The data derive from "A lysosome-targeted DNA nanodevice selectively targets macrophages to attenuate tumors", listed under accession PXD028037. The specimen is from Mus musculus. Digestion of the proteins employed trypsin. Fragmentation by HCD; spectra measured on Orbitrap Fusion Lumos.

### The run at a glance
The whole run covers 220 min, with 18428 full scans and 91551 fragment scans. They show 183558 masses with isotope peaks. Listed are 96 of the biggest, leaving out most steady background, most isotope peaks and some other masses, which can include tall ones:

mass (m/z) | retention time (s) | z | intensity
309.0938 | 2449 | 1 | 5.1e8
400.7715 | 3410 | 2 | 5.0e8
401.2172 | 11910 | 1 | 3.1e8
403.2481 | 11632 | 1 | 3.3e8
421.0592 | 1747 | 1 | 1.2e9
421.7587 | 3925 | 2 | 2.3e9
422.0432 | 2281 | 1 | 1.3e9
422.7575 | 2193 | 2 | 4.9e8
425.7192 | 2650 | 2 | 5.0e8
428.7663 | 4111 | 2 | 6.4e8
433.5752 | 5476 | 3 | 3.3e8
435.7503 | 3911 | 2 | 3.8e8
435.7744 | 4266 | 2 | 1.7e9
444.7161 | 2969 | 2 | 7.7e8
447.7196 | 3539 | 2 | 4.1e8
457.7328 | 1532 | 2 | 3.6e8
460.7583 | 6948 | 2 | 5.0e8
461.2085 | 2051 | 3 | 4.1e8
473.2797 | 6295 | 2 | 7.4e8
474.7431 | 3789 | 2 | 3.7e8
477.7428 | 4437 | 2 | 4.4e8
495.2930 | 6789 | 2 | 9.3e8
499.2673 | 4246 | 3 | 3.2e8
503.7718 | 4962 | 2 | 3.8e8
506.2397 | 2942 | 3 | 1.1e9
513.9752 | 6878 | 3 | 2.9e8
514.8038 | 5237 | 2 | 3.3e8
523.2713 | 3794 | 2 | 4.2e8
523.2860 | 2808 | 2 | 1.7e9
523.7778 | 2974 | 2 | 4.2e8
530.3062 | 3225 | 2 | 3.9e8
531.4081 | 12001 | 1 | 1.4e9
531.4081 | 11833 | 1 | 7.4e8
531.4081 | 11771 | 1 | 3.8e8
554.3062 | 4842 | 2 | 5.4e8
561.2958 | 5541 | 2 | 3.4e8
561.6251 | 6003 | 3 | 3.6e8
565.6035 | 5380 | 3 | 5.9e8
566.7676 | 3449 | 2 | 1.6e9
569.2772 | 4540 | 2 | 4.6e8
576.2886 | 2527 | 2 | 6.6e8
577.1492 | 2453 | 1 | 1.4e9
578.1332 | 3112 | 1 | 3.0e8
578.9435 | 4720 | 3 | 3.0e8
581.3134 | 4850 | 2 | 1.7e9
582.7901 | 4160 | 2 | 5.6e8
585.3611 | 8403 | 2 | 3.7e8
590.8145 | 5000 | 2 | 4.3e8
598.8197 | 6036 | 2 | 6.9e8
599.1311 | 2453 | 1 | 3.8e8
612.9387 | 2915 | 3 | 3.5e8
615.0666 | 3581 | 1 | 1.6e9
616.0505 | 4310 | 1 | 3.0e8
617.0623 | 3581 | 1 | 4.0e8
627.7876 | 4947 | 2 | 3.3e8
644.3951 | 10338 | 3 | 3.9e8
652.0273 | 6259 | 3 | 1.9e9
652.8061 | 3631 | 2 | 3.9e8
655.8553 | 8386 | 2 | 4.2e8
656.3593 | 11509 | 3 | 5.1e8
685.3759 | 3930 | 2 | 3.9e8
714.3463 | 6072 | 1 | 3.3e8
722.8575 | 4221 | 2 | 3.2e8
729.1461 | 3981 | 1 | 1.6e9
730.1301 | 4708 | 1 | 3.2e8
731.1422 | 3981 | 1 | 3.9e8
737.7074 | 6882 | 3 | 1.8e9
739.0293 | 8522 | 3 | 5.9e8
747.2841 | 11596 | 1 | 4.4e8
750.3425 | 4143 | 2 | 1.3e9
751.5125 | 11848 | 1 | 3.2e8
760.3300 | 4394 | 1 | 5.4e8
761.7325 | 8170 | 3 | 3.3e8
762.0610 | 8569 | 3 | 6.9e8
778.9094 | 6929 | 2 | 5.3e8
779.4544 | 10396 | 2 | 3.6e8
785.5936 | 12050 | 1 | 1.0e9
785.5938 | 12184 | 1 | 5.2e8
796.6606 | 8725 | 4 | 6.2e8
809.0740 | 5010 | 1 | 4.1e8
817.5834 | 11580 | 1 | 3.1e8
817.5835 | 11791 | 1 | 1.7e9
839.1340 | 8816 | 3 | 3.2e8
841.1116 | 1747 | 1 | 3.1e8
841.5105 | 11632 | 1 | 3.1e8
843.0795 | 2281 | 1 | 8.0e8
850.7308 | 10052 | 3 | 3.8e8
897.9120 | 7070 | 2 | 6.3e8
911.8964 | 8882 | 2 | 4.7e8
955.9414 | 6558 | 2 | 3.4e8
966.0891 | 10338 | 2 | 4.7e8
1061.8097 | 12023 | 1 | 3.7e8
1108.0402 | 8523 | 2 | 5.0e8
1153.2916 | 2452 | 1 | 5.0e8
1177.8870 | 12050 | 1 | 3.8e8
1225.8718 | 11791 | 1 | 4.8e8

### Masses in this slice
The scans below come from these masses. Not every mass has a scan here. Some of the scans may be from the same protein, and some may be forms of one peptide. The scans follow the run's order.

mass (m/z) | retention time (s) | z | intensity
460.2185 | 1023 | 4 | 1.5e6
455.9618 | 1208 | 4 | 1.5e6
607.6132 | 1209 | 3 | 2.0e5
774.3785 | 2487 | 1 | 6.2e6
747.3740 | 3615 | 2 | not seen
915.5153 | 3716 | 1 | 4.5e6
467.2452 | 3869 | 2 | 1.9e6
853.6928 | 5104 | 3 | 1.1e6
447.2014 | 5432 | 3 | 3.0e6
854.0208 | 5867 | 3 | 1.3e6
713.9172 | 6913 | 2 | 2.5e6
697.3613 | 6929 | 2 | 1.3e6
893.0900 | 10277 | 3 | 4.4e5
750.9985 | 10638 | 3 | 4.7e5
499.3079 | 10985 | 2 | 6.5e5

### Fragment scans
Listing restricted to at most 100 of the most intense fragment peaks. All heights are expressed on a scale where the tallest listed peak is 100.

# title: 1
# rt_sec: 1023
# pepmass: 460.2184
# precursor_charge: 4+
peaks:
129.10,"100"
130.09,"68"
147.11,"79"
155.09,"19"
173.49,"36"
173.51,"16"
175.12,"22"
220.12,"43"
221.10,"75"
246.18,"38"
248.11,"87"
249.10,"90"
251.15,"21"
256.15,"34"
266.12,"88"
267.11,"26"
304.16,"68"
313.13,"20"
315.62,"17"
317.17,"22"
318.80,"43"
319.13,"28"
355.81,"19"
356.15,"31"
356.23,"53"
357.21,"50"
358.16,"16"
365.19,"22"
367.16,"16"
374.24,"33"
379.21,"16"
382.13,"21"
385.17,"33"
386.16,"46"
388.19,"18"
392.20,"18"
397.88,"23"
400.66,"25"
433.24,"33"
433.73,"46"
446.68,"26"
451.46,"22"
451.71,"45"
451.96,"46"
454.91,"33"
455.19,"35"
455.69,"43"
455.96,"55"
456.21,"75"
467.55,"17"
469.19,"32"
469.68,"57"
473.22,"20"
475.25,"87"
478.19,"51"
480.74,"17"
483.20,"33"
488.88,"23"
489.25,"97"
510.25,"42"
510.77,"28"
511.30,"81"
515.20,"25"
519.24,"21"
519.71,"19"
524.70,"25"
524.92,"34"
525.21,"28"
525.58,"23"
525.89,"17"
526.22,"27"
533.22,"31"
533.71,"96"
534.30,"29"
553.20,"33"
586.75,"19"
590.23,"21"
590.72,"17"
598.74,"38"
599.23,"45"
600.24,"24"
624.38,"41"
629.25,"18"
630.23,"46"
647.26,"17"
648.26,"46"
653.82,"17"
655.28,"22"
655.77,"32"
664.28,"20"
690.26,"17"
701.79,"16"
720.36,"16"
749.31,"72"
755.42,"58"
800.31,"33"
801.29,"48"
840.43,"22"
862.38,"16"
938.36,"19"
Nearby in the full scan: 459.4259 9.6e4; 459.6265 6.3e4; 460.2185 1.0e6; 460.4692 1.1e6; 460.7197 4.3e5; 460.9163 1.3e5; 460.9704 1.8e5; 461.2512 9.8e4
Candidate: QHHEDGNHQMLHQVK
Probability: 99%
Peak labels:
147.11,y1+ +K
246.18,y2+ +V
374.24,y3+ +Q
511.30,y4+ +H
256.15,y4++
624.38,y5+ +L
755.42,y6+ +M
510.77,y8++ +HQ
397.88,y10+++ +GN
653.82,y11++ +D
524.92,y13+++ +HE
266.12,b2+ +QH
647.26,b5+ +HED
478.19,b8++ +GNH
319.13,b8+++
664.28,b11++ +QML
488.88,b12+++ +H
129.10,y1-H2O+
130.09,y1-NH3+
356.23,y3-H2O+
357.21,y3-NH3+
433.73,y7-NH3++
248.11,b2-H2O+
249.10,b2-NH3+
385.17,b3-H2O+
386.16,b3-NH3+
515.20,b4-NH3+
629.25,b5-H2O+
630.23,b5-NH3+
315.62,b5-NH3++
800.31,b7-H2O+
801.29,b7-NH3+
400.66,b7-H2O++
938.36,b8-NH3+
469.19,b8-H2O++
469.68,b8-NH3++
533.22,b9-H2O++
533.71,b9-NH3++
598.74,b10-H2O++
599.23,b10-NH3++
655.28,b11-H2O++
655.77,b11-NH3++
455.96,precursor-NH3++++
251.15,int(LH)
267.11,int(HE)
365.19,int(HQV)
379.21,int(LHQ)
382.13,int(HED)
510.25,int(HQML)
456.21,precursor-NH3++++ iso1

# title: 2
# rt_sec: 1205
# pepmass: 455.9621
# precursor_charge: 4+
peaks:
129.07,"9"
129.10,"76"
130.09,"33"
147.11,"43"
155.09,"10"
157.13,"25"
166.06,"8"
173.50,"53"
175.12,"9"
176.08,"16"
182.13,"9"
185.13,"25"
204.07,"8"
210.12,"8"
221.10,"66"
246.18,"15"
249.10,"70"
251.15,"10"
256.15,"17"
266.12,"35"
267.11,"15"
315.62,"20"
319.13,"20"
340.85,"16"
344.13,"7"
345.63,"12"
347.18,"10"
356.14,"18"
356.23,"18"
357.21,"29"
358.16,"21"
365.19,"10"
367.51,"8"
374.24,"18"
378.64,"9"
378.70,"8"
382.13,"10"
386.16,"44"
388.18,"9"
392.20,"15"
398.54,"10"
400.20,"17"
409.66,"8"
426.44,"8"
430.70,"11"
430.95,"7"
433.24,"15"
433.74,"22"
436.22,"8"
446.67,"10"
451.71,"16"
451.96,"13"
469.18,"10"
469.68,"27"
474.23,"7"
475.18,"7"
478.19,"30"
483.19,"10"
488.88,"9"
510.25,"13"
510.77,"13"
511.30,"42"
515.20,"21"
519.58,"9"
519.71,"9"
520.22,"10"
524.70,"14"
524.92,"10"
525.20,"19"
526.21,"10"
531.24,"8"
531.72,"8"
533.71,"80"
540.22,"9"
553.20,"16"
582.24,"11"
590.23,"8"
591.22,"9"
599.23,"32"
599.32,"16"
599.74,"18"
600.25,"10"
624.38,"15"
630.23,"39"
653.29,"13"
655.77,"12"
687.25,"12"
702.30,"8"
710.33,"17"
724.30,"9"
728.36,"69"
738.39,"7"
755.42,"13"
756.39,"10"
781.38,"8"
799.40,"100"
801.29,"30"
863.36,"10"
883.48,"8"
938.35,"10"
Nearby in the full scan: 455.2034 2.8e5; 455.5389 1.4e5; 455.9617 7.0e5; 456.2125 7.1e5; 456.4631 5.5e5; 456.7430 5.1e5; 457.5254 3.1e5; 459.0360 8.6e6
Relative to scan 1, the neutral mass is about 17.03 Da lighter. The peaks in common include scan 1's y2+, y3+, y4+, y4++, y5+, y6+, y8++ and y13+++. Moved by the same mass, divided by the ion's charge: that scan's b2+ to 249.10, b5+ to 630.23, b8++ to 469.68, b11++ to 655.77.
Candidate: [Gln->pyro-Glu]-QHHEDGNHQMLHQVK
Probability: 99%
Peak labels:
147.11,y1+ +K
246.18,y2+ +V
374.24,y3+ +Q
511.30,y4+ +H
256.15,y4++
624.38,y5+ +L
755.42,y6+ +M
883.48,y7+ +Q
510.77,y8++ +H
340.85,y8+++
436.22,y11+++ +DGN
524.92,y13+++ +HE
249.10,b2+ +[Gln->pyro-Glu]-QH
386.16,b3+ +H
515.20,b4+ +E
630.23,b5+ +D
315.62,b5++
687.25,b6+ +G
801.29,b7+ +N
938.35,b8+ +H
469.68,b8++
533.71,b9++ +Q
356.14,b9+++
599.23,b10++ +M
655.77,b11++ +L
724.30,b12++ +H
129.10,y1-H2O+
130.09,y1-NH3+
356.23,y3-H2O+
357.21,y3-NH3+
738.39,y6-NH3+
433.74,y7-NH3++
524.70,b9-H2O++
525.20,b9-NH3++
590.23,b10-H2O++
221.10,a2+
358.16,a3+
451.71,precursor-NH3++++
251.15,int(LH)
266.12,int(HQ)
267.11,int(HE)
365.19,int(HQV)
382.13,int(HED)
510.25,int(HQML)
451.96,precursor-NH3++++ iso1

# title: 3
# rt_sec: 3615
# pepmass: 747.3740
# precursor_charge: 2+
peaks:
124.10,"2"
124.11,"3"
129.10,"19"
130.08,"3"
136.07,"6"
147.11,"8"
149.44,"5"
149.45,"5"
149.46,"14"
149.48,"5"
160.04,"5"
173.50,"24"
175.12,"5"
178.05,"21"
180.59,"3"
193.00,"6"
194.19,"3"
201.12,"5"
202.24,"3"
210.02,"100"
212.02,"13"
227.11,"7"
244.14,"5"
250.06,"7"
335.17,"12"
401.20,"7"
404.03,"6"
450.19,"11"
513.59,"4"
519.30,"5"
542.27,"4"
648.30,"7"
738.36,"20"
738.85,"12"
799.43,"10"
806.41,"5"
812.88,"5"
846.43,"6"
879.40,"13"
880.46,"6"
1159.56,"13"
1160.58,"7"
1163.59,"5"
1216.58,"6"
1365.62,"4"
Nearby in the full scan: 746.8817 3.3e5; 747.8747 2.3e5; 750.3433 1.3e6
Candidate: SRPFIASSPTN[Deamidated]GMK
Probability: 85%
Peak labels:
147.11,y1+ +K
335.17,y3+ +GM
450.19,y4+ +N[Deamidated]
648.30,y6+ +PT
244.14,b2+ +SR
846.43,b8+
1159.56,b11+ +PTN[Deamidated]
1216.58,b12+ +G
129.10,y1-H2O+
130.08,y1-NH3+
227.11,b2-NH3+
738.36,precursor-H2O++
738.85,precursor-NH3++

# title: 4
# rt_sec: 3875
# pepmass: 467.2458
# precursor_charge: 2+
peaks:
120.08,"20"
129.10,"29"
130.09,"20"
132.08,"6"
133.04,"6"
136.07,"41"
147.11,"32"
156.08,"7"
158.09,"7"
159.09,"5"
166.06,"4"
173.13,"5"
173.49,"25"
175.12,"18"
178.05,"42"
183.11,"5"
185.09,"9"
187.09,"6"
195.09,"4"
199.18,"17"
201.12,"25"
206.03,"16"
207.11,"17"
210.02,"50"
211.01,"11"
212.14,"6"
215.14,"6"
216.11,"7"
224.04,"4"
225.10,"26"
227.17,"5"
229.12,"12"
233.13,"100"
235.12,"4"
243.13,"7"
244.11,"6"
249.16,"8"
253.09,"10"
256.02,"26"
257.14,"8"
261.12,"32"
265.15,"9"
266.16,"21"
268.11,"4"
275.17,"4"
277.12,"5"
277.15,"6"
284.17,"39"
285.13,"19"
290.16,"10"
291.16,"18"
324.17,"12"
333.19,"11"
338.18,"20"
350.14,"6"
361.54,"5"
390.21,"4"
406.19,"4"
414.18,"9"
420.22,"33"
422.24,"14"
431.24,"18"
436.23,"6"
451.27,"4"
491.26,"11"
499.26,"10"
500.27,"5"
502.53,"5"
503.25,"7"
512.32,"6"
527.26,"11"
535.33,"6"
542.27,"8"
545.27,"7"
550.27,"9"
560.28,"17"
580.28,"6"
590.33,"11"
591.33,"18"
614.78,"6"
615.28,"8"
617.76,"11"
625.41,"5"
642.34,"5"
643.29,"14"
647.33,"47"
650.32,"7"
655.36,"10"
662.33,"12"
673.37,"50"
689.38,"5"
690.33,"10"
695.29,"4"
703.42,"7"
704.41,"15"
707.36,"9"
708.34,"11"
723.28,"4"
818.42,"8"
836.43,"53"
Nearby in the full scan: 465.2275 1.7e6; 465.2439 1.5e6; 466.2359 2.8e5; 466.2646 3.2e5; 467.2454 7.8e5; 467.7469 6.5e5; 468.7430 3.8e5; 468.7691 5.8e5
Candidate: PYLEFHK
Probability: 99%
Peak labels:
147.11,y1+ +K
284.17,y2+ +H
431.24,y3+ +F
560.28,y4+ +E
673.37,y5+ +L
836.43,y6+ +Y
261.12,b2+ +PY
503.25,b4+ +LE
650.32,b5+ +F
129.10,y1-H2O+
130.09,y1-NH3+
266.16,y2-H2O+
542.27,y4-H2O+
655.36,y5-H2O+
818.42,y6-H2O+
233.13,a2+
414.18,int(EFH)
527.26,int(LEFH)
120.08,F immonium
136.07,Y immonium

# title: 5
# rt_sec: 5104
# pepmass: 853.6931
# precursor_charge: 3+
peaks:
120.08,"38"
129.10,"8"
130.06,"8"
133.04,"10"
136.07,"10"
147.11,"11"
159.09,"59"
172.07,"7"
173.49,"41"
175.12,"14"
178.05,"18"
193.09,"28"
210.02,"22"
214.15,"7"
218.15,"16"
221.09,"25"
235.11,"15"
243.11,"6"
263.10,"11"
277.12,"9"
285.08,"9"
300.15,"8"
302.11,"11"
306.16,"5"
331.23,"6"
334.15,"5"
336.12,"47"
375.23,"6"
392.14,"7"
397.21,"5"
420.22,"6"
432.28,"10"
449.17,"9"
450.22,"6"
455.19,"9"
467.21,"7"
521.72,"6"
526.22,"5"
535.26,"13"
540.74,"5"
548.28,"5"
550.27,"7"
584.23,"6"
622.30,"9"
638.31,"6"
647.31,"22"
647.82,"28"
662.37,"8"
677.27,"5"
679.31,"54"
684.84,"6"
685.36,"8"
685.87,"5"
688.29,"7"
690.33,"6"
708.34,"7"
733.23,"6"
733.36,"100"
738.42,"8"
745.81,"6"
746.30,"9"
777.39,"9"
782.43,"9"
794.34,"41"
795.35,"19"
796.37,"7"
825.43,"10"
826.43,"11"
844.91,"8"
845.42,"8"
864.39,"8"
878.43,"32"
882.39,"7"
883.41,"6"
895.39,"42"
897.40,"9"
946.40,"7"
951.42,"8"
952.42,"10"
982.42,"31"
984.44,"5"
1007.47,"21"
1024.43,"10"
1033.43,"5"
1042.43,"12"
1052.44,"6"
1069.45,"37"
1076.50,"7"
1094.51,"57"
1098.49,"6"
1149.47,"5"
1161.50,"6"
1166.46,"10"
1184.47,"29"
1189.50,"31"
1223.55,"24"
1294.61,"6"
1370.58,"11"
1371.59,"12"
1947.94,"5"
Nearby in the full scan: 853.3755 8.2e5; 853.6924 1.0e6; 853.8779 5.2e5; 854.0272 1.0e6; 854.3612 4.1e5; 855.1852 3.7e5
Candidate: NGAGLHSASSC[Carbamidomethyl]FWDSSTDGSC[Carbamidomethyl]TVR
Probability: 99%
Peak labels:
175.12,y1+ +R
375.23,y3+ +TV
535.26,y4+ +C[Carbamidomethyl]
622.30,y5+ +S
679.31,y6+ +G
794.34,y7+ +D
895.39,y8+ +T
982.42,y9+ +S
1069.45,y10+ +S
1184.47,y11+ +D
1370.58,y12+ +W
172.07,b2+ +NG
243.11,b3+ +A
550.27,b6+ +GLH
708.34,b8+ +SA
882.39,b10+ +SS
1042.43,b11+ +C[Carbamidomethyl]
521.72,b11++
1189.50,b12+ +F
688.29,b13++ +W
745.81,b14++ +D
526.22,y10-H2O++
1166.46,y11-H2O+
584.23,y11-NH3++
677.27,y12-NH3++
690.33,b8-H2O+
864.39,b10-H2O+
1024.43,b11-H2O+
1161.50,a12+
449.17,int(FWD)
120.08,F immonium
133.04,C(cam) immonium
159.09,W immonium
1371.59,y12+ iso1

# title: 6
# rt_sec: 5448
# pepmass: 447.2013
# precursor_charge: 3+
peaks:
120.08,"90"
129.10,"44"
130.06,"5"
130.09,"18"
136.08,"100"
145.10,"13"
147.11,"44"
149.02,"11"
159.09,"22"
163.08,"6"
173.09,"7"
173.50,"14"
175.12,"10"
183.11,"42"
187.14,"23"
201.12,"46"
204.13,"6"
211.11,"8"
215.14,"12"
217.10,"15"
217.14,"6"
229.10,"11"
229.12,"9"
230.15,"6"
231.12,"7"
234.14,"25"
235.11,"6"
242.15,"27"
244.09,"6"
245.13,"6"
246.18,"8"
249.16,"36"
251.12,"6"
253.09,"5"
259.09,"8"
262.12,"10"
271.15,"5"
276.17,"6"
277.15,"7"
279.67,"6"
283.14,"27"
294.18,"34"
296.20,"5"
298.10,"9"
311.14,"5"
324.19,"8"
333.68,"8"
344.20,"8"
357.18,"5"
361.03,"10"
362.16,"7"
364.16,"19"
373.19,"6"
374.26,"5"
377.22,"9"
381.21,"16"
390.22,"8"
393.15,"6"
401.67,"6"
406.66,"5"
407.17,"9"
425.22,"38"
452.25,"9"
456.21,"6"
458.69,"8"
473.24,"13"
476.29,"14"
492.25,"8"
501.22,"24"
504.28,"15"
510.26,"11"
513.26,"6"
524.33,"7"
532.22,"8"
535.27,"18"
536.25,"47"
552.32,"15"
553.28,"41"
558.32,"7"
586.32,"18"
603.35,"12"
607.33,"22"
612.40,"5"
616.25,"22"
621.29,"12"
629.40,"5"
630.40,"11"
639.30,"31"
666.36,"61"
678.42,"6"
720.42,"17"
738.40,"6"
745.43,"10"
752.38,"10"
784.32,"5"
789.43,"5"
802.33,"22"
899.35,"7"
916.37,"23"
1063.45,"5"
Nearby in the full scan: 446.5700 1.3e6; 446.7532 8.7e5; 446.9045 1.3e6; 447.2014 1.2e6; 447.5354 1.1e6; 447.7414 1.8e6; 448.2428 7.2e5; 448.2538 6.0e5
Candidate: LYFNWDHC[Carbamidomethyl]GK
Probability: 99%
Peak labels:
147.11,y1+ +K
204.13,y2+ +G
364.16,y3+ +C[Carbamidomethyl]
501.22,y4+ +H
616.25,y5+ +D
802.33,y6+ +W
401.67,y6++
916.37,y7+ +N
458.69,y7++
1063.45,y8+ +F
532.22,y8++
277.15,b2+ +LY
129.10,y1-H2O+
130.09,y1-NH3+
784.32,y6-H2O+
393.15,y6-NH3++
899.35,y7-NH3+
249.16,a2+
120.08,F immonium
136.08,Y immonium
159.09,W immonium

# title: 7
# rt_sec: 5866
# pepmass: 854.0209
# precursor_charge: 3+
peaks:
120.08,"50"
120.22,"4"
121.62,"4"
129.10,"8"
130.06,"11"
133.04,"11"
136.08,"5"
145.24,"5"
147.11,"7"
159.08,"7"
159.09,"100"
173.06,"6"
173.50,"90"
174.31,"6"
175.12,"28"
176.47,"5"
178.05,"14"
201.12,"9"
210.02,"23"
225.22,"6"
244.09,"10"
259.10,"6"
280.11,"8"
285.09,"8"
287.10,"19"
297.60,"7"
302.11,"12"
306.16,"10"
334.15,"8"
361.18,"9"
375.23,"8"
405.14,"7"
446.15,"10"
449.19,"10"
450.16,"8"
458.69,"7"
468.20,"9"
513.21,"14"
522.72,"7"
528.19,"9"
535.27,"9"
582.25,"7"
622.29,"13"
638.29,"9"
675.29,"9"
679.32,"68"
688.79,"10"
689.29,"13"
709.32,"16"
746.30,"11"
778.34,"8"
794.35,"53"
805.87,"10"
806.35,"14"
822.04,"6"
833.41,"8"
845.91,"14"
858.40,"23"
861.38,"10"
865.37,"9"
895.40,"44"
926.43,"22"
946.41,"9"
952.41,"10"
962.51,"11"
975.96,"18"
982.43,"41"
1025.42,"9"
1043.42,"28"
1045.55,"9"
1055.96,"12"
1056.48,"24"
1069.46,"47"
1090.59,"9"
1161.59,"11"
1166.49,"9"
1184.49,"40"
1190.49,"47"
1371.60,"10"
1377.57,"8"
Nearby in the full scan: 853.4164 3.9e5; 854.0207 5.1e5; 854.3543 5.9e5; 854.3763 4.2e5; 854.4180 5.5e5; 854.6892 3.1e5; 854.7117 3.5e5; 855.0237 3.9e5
Compared with scan 5, the neutral mass is about 0.98 Da heavier. Shared peaks include that scan's y4+, y5+, y6+, y7+, y8+, y9+, y10+ and y11+. Moved by the same mass: scan 5's b2+ to 173.06, b3+ to 244.09, b8+ to 709.32, b11+ to 1043.42, b12+ to 1190.49.
Candidate: N[Deamidated]GAGLHSASSC[Carbamidomethyl]FWDSSTDGSC[Carbamidomethyl]TVR
Probability: 98%
Peak labels:
175.12,y1+ +R
375.23,y3+ +TV
535.27,y4+ +C[Carbamidomethyl]
622.29,y5+ +S
679.32,y6+ +G
794.35,y7+ +D
895.40,y8+ +T
982.43,y9+ +S
1069.46,y10+ +S
1184.49,y11+ +D
173.06,b2+ +N[Deamidated]G
244.09,b3+ +A
638.29,b7+
709.32,b8+ +A
1043.42,b11+ +SSC[Carbamidomethyl]
1190.49,b12+ +F
688.79,b13++ +W
746.30,b14++ +D
1166.49,y11-H2O+
778.34,b9-H2O+
865.37,b10-H2O+
1025.42,b11-H2O+
513.21,b11-H2O++
159.08,int(SA)
201.12,int(TV)
302.11,int(WD)
306.16,int(FW-CO)
334.15,int(FW)
120.08,F immonium
133.04,C(cam) immonium
159.09,W immonium
689.29,b13++ iso1

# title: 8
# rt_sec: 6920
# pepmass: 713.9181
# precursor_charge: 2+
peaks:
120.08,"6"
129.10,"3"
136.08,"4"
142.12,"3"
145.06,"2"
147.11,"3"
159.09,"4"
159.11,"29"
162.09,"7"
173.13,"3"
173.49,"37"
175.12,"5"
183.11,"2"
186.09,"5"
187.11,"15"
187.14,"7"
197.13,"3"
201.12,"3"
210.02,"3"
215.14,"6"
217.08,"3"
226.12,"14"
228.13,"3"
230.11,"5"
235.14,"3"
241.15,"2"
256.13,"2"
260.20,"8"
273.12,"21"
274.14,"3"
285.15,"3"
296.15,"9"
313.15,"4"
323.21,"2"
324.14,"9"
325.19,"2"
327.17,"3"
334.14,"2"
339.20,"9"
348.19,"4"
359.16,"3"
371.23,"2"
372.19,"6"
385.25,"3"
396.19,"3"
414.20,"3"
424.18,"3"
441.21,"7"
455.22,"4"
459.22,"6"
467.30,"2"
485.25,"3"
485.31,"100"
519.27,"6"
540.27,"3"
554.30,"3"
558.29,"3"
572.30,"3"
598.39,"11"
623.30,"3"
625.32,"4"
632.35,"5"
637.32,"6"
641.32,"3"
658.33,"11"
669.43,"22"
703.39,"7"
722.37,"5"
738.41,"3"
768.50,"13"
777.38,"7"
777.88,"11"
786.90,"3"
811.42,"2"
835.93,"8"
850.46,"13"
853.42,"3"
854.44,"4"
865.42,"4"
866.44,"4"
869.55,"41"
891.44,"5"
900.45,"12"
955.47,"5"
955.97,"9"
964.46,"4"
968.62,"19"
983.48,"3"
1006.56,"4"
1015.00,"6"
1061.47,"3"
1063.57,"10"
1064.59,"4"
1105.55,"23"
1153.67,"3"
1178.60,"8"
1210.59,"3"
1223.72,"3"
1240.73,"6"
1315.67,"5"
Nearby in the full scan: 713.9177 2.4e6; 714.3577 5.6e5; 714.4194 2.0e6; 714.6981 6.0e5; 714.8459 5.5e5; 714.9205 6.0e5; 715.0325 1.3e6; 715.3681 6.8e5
Candidate: SVSGQVTVAIPQLK
Probability: 99%
Peak labels:
147.11,y1+ +K
260.20,y2+ +L
485.31,y4+ +PQ
598.39,y5+ +I
669.43,y6+ +A
768.50,y7+ +V
869.55,y8+ +T
968.62,y9+ +V
1240.73,y12+ +SGQ
187.11,b2+ +SV
274.14,b3+ +S
459.22,b5+ +GQ
558.29,b6+ +V
129.10,y1-H2O+
371.23,y3-NH3+
467.30,y4-H2O+
1223.72,y12-NH3+
256.13,b3-H2O+
313.15,b4-H2O+
441.21,b5-H2O+
540.27,b6-H2O+
641.32,b7-H2O+
811.42,b9-H2O+
159.11,a2+
145.06,int(SG)
173.13,int(VT-CO)
183.11,int(VT-H2O)
186.09,int(GQ)
201.12,int(VT)
226.12,int(PQ)
228.13,int(QV)
273.12,int(SGQ)
285.15,int(GQV)
339.20,int(IPQ)
372.19,int(VSGQ)
Probably mixed in: ITQEVQGAHDGGVFALC[Carbamidomethyl]ALR, 3+, precursor 714.70. Ions: y1+ 175.12, b2+ 215.14, y4+ 519.27, y5+ 632.35, y6+ 703.39, y7+ 850.46, y9+ 1006.56, y10+ 1063.57, y11+ 1178.60, y12+ 1315.67

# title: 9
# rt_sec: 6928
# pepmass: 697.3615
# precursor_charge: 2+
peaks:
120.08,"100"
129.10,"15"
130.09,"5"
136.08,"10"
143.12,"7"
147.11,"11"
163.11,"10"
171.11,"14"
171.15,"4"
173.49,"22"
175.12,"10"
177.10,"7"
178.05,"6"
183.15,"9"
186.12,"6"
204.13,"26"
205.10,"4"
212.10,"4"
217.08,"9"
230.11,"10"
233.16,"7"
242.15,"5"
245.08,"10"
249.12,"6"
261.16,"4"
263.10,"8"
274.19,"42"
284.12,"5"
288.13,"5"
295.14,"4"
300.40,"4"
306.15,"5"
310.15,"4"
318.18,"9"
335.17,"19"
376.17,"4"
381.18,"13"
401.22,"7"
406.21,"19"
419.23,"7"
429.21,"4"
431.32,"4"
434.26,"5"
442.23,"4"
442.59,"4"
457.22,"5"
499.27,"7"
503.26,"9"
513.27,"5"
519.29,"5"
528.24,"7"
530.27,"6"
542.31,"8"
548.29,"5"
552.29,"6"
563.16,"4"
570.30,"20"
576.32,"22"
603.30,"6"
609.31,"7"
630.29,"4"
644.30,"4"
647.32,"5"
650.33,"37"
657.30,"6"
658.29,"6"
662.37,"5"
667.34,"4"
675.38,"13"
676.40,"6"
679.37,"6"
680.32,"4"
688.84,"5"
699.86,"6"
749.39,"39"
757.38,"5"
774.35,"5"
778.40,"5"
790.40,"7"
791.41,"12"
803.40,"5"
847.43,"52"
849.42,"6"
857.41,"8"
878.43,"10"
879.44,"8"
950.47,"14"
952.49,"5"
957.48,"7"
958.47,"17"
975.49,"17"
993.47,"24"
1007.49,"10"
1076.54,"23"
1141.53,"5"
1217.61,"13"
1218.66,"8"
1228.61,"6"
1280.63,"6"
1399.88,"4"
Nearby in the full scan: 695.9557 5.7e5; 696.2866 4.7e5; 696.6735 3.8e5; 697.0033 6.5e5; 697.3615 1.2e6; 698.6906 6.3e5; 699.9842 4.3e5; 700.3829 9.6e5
Candidate: LGFTQGDVGLAMGK
Probability: 99%
Peak labels:
147.11,y1+ +K
204.13,y2+ +G
335.17,y3+ +M
406.21,y4+ +A
519.29,y5+ +L
576.32,y6+ +G
675.38,y7+ +V
790.40,y8+ +D
847.43,y9+ +G
975.49,y10+ +Q
1076.54,y11+ +T
1280.63,y13+ +GF
171.11,b2+ +LG
318.18,b3+ +F
419.23,b4+ +T
129.10,y1-H2O+
130.09,y1-NH3+
186.12,y2-H2O+
957.48,y10-H2O+
958.47,y10-NH3+
603.30,y12-H2O++
401.22,b4-H2O+
530.27,b5-NH3+
857.41,b9-H2O+
143.12,a2+
688.84,precursor-NH3++
242.15,int(GLA)
288.13,int(GFT-H2O)
306.15,int(GFT)
120.08,F immonium
Probably mixed in: VAEFNNVTPLSEEEVTSVK, 3+, precursor 698.02. Ions: y4+ 434.26, y6+ 662.37, y7+ 791.41, y9+ 1007.49

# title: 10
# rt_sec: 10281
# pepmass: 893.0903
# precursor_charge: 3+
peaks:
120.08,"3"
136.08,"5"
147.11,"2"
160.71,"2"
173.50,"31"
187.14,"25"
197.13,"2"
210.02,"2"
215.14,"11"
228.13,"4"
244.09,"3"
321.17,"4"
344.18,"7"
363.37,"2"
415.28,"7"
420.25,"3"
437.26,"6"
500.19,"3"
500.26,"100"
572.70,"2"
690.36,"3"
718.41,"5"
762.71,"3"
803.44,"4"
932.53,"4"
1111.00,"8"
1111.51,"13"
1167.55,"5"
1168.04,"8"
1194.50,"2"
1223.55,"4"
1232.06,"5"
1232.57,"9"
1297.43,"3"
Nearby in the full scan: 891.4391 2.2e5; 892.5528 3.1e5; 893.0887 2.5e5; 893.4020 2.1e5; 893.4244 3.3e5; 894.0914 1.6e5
Candidate: TIELSDDDFLGEC[Carbamidomethyl]EVTLGQIVSSK, carrying a sodium ion in place of a proton (+21.982 Da) at an undetermined site
Probability: 40%
Peak labels:
147.11,y1+ +K
321.17,y3+ +SS
420.25,y4+ +V
718.41,y7+ +GQI
932.53,y9+ +TL
1111.00,y20++
1167.55,y21++ +L
1232.06,y22++ +E
215.14,b2+ +TI
344.18,b3+ +E
1223.55,y22-NH3++
197.13,b2-H2O+
187.14,a2+
120.08,F immonium
1111.51,y20++ iso1
1168.04,y21++ iso1
1232.57,y22++ iso1

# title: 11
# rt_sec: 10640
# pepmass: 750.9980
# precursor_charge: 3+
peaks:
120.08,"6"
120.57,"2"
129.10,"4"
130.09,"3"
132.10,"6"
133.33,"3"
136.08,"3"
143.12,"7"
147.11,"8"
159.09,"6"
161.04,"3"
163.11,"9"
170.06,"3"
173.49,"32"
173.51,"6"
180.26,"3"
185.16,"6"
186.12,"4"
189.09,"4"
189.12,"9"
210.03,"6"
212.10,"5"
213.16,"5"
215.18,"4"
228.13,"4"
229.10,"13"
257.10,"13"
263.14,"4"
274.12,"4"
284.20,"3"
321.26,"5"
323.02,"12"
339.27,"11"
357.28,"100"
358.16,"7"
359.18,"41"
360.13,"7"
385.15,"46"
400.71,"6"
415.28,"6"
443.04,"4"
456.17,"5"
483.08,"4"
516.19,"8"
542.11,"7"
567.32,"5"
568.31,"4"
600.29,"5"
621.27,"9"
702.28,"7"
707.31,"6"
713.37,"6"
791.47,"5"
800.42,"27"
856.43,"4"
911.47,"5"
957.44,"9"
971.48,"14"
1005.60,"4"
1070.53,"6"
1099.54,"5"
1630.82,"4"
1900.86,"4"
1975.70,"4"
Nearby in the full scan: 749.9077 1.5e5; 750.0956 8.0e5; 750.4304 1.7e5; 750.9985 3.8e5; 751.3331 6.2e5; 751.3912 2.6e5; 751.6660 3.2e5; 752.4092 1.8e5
Candidate: C[Carbamidomethyl]IQ[Ammonia-loss]MWFDSTQGNPNEDVVK
Probability: 40%
Peak labels:
147.11,y1+ +K
800.42,y7+
400.71,y7++
971.48,y9+ +GN
1099.54,y10+ +Q
274.12,b2+ +C[Carbamidomethyl]I
385.15,b3+ +Q[Ammonia-loss]
516.19,b4+ +M
702.28,b5+ +W
129.10,y1-H2O+
130.09,y1-NH3+
456.17,int(PNED)
120.08,F immonium
159.09,W immonium

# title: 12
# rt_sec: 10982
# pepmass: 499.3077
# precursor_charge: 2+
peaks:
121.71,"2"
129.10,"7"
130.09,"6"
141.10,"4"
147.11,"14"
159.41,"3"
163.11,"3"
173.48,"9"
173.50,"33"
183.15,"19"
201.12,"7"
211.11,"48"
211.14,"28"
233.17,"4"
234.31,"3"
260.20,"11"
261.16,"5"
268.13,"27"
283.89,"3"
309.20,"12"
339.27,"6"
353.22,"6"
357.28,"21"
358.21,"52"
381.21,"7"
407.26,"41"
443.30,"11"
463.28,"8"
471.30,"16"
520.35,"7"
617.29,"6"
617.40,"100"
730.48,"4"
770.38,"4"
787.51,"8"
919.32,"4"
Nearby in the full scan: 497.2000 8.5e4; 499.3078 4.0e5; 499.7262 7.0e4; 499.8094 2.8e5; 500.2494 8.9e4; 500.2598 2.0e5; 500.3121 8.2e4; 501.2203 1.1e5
Candidate: IN[Ammonia-loss]GLPIFLK
Probability: 75%
Peak labels:
147.11,y1+ +K
260.20,y2+ +L
407.26,y3+ +F
520.35,y4+ +I
617.40,y5+ +P
309.20,y5++
730.48,y6+ +L
787.51,y7+ +G
211.11,b2+ +IN[Ammonia-loss]
268.13,b3+ +G
381.21,b4+ +L
129.10,y1-H2O+
130.09,y1-NH3+
353.22,a4+
183.15,int(LP-CO)
211.14,int(LP)
233.17,int(IF-CO)
261.16,int(IF)
358.21,int(PIF)
471.30,int(LPIF)

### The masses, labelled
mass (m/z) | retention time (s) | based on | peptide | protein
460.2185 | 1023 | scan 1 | QHHEDGNHQMLHQVK | Manba
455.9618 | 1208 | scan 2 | [Gln->pyro-Glu]-QHHEDGNHQMLHQVK | Manba
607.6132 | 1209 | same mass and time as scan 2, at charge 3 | [Gln->pyro-Glu]-QHHEDGNHQMLHQVK | Manba
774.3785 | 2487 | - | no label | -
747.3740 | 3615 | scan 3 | SRPFIASSPTN[Deamidated]GMK | Manba
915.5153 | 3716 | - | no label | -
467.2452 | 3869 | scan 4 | PYLEFHK | Cpne3
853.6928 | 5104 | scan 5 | NGAGLHSASSC[Carbamidomethyl]FWDSSTDGSC[Carbamidomethyl]TVR | Dynlt1
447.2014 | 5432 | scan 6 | LYFNWDHC[Carbamidomethyl]GK | Folr2
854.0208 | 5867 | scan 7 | N[Deamidated]GAGLHSASSC[Carbamidomethyl]FWDSSTDGSC[Carbamidomethyl]TVR | Dynlt1
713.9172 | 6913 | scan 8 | SVSGQVTVAIPQLK | a variant or close relative of Manba
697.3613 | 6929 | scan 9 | LGFTQGDVGLAMGK | Pou2f1 (or a close relative)
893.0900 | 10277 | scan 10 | TIELSDDDFLGEC[Carbamidomethyl]EVTLGQIVSSK + a sodium ion in place of a proton (+21.982 Da) (site open) (only a guess) | Cpne3, if the peptide is right
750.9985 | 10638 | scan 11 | C[Carbamidomethyl]IQ[Ammonia-loss]MWFDSTQGNPNEDVVK (only a guess) | Folr2, if the peptide is right
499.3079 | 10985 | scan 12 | IN[Ammonia-loss]GLPIFLK (uncertain) | Manba, if the peptide is right

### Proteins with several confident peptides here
- Scans 1, 2, 3 and 8: 3 peptides of Beta-mannosidase (Manba, Q8K2I4) or of its close relatives. Scan 12 may belong here too.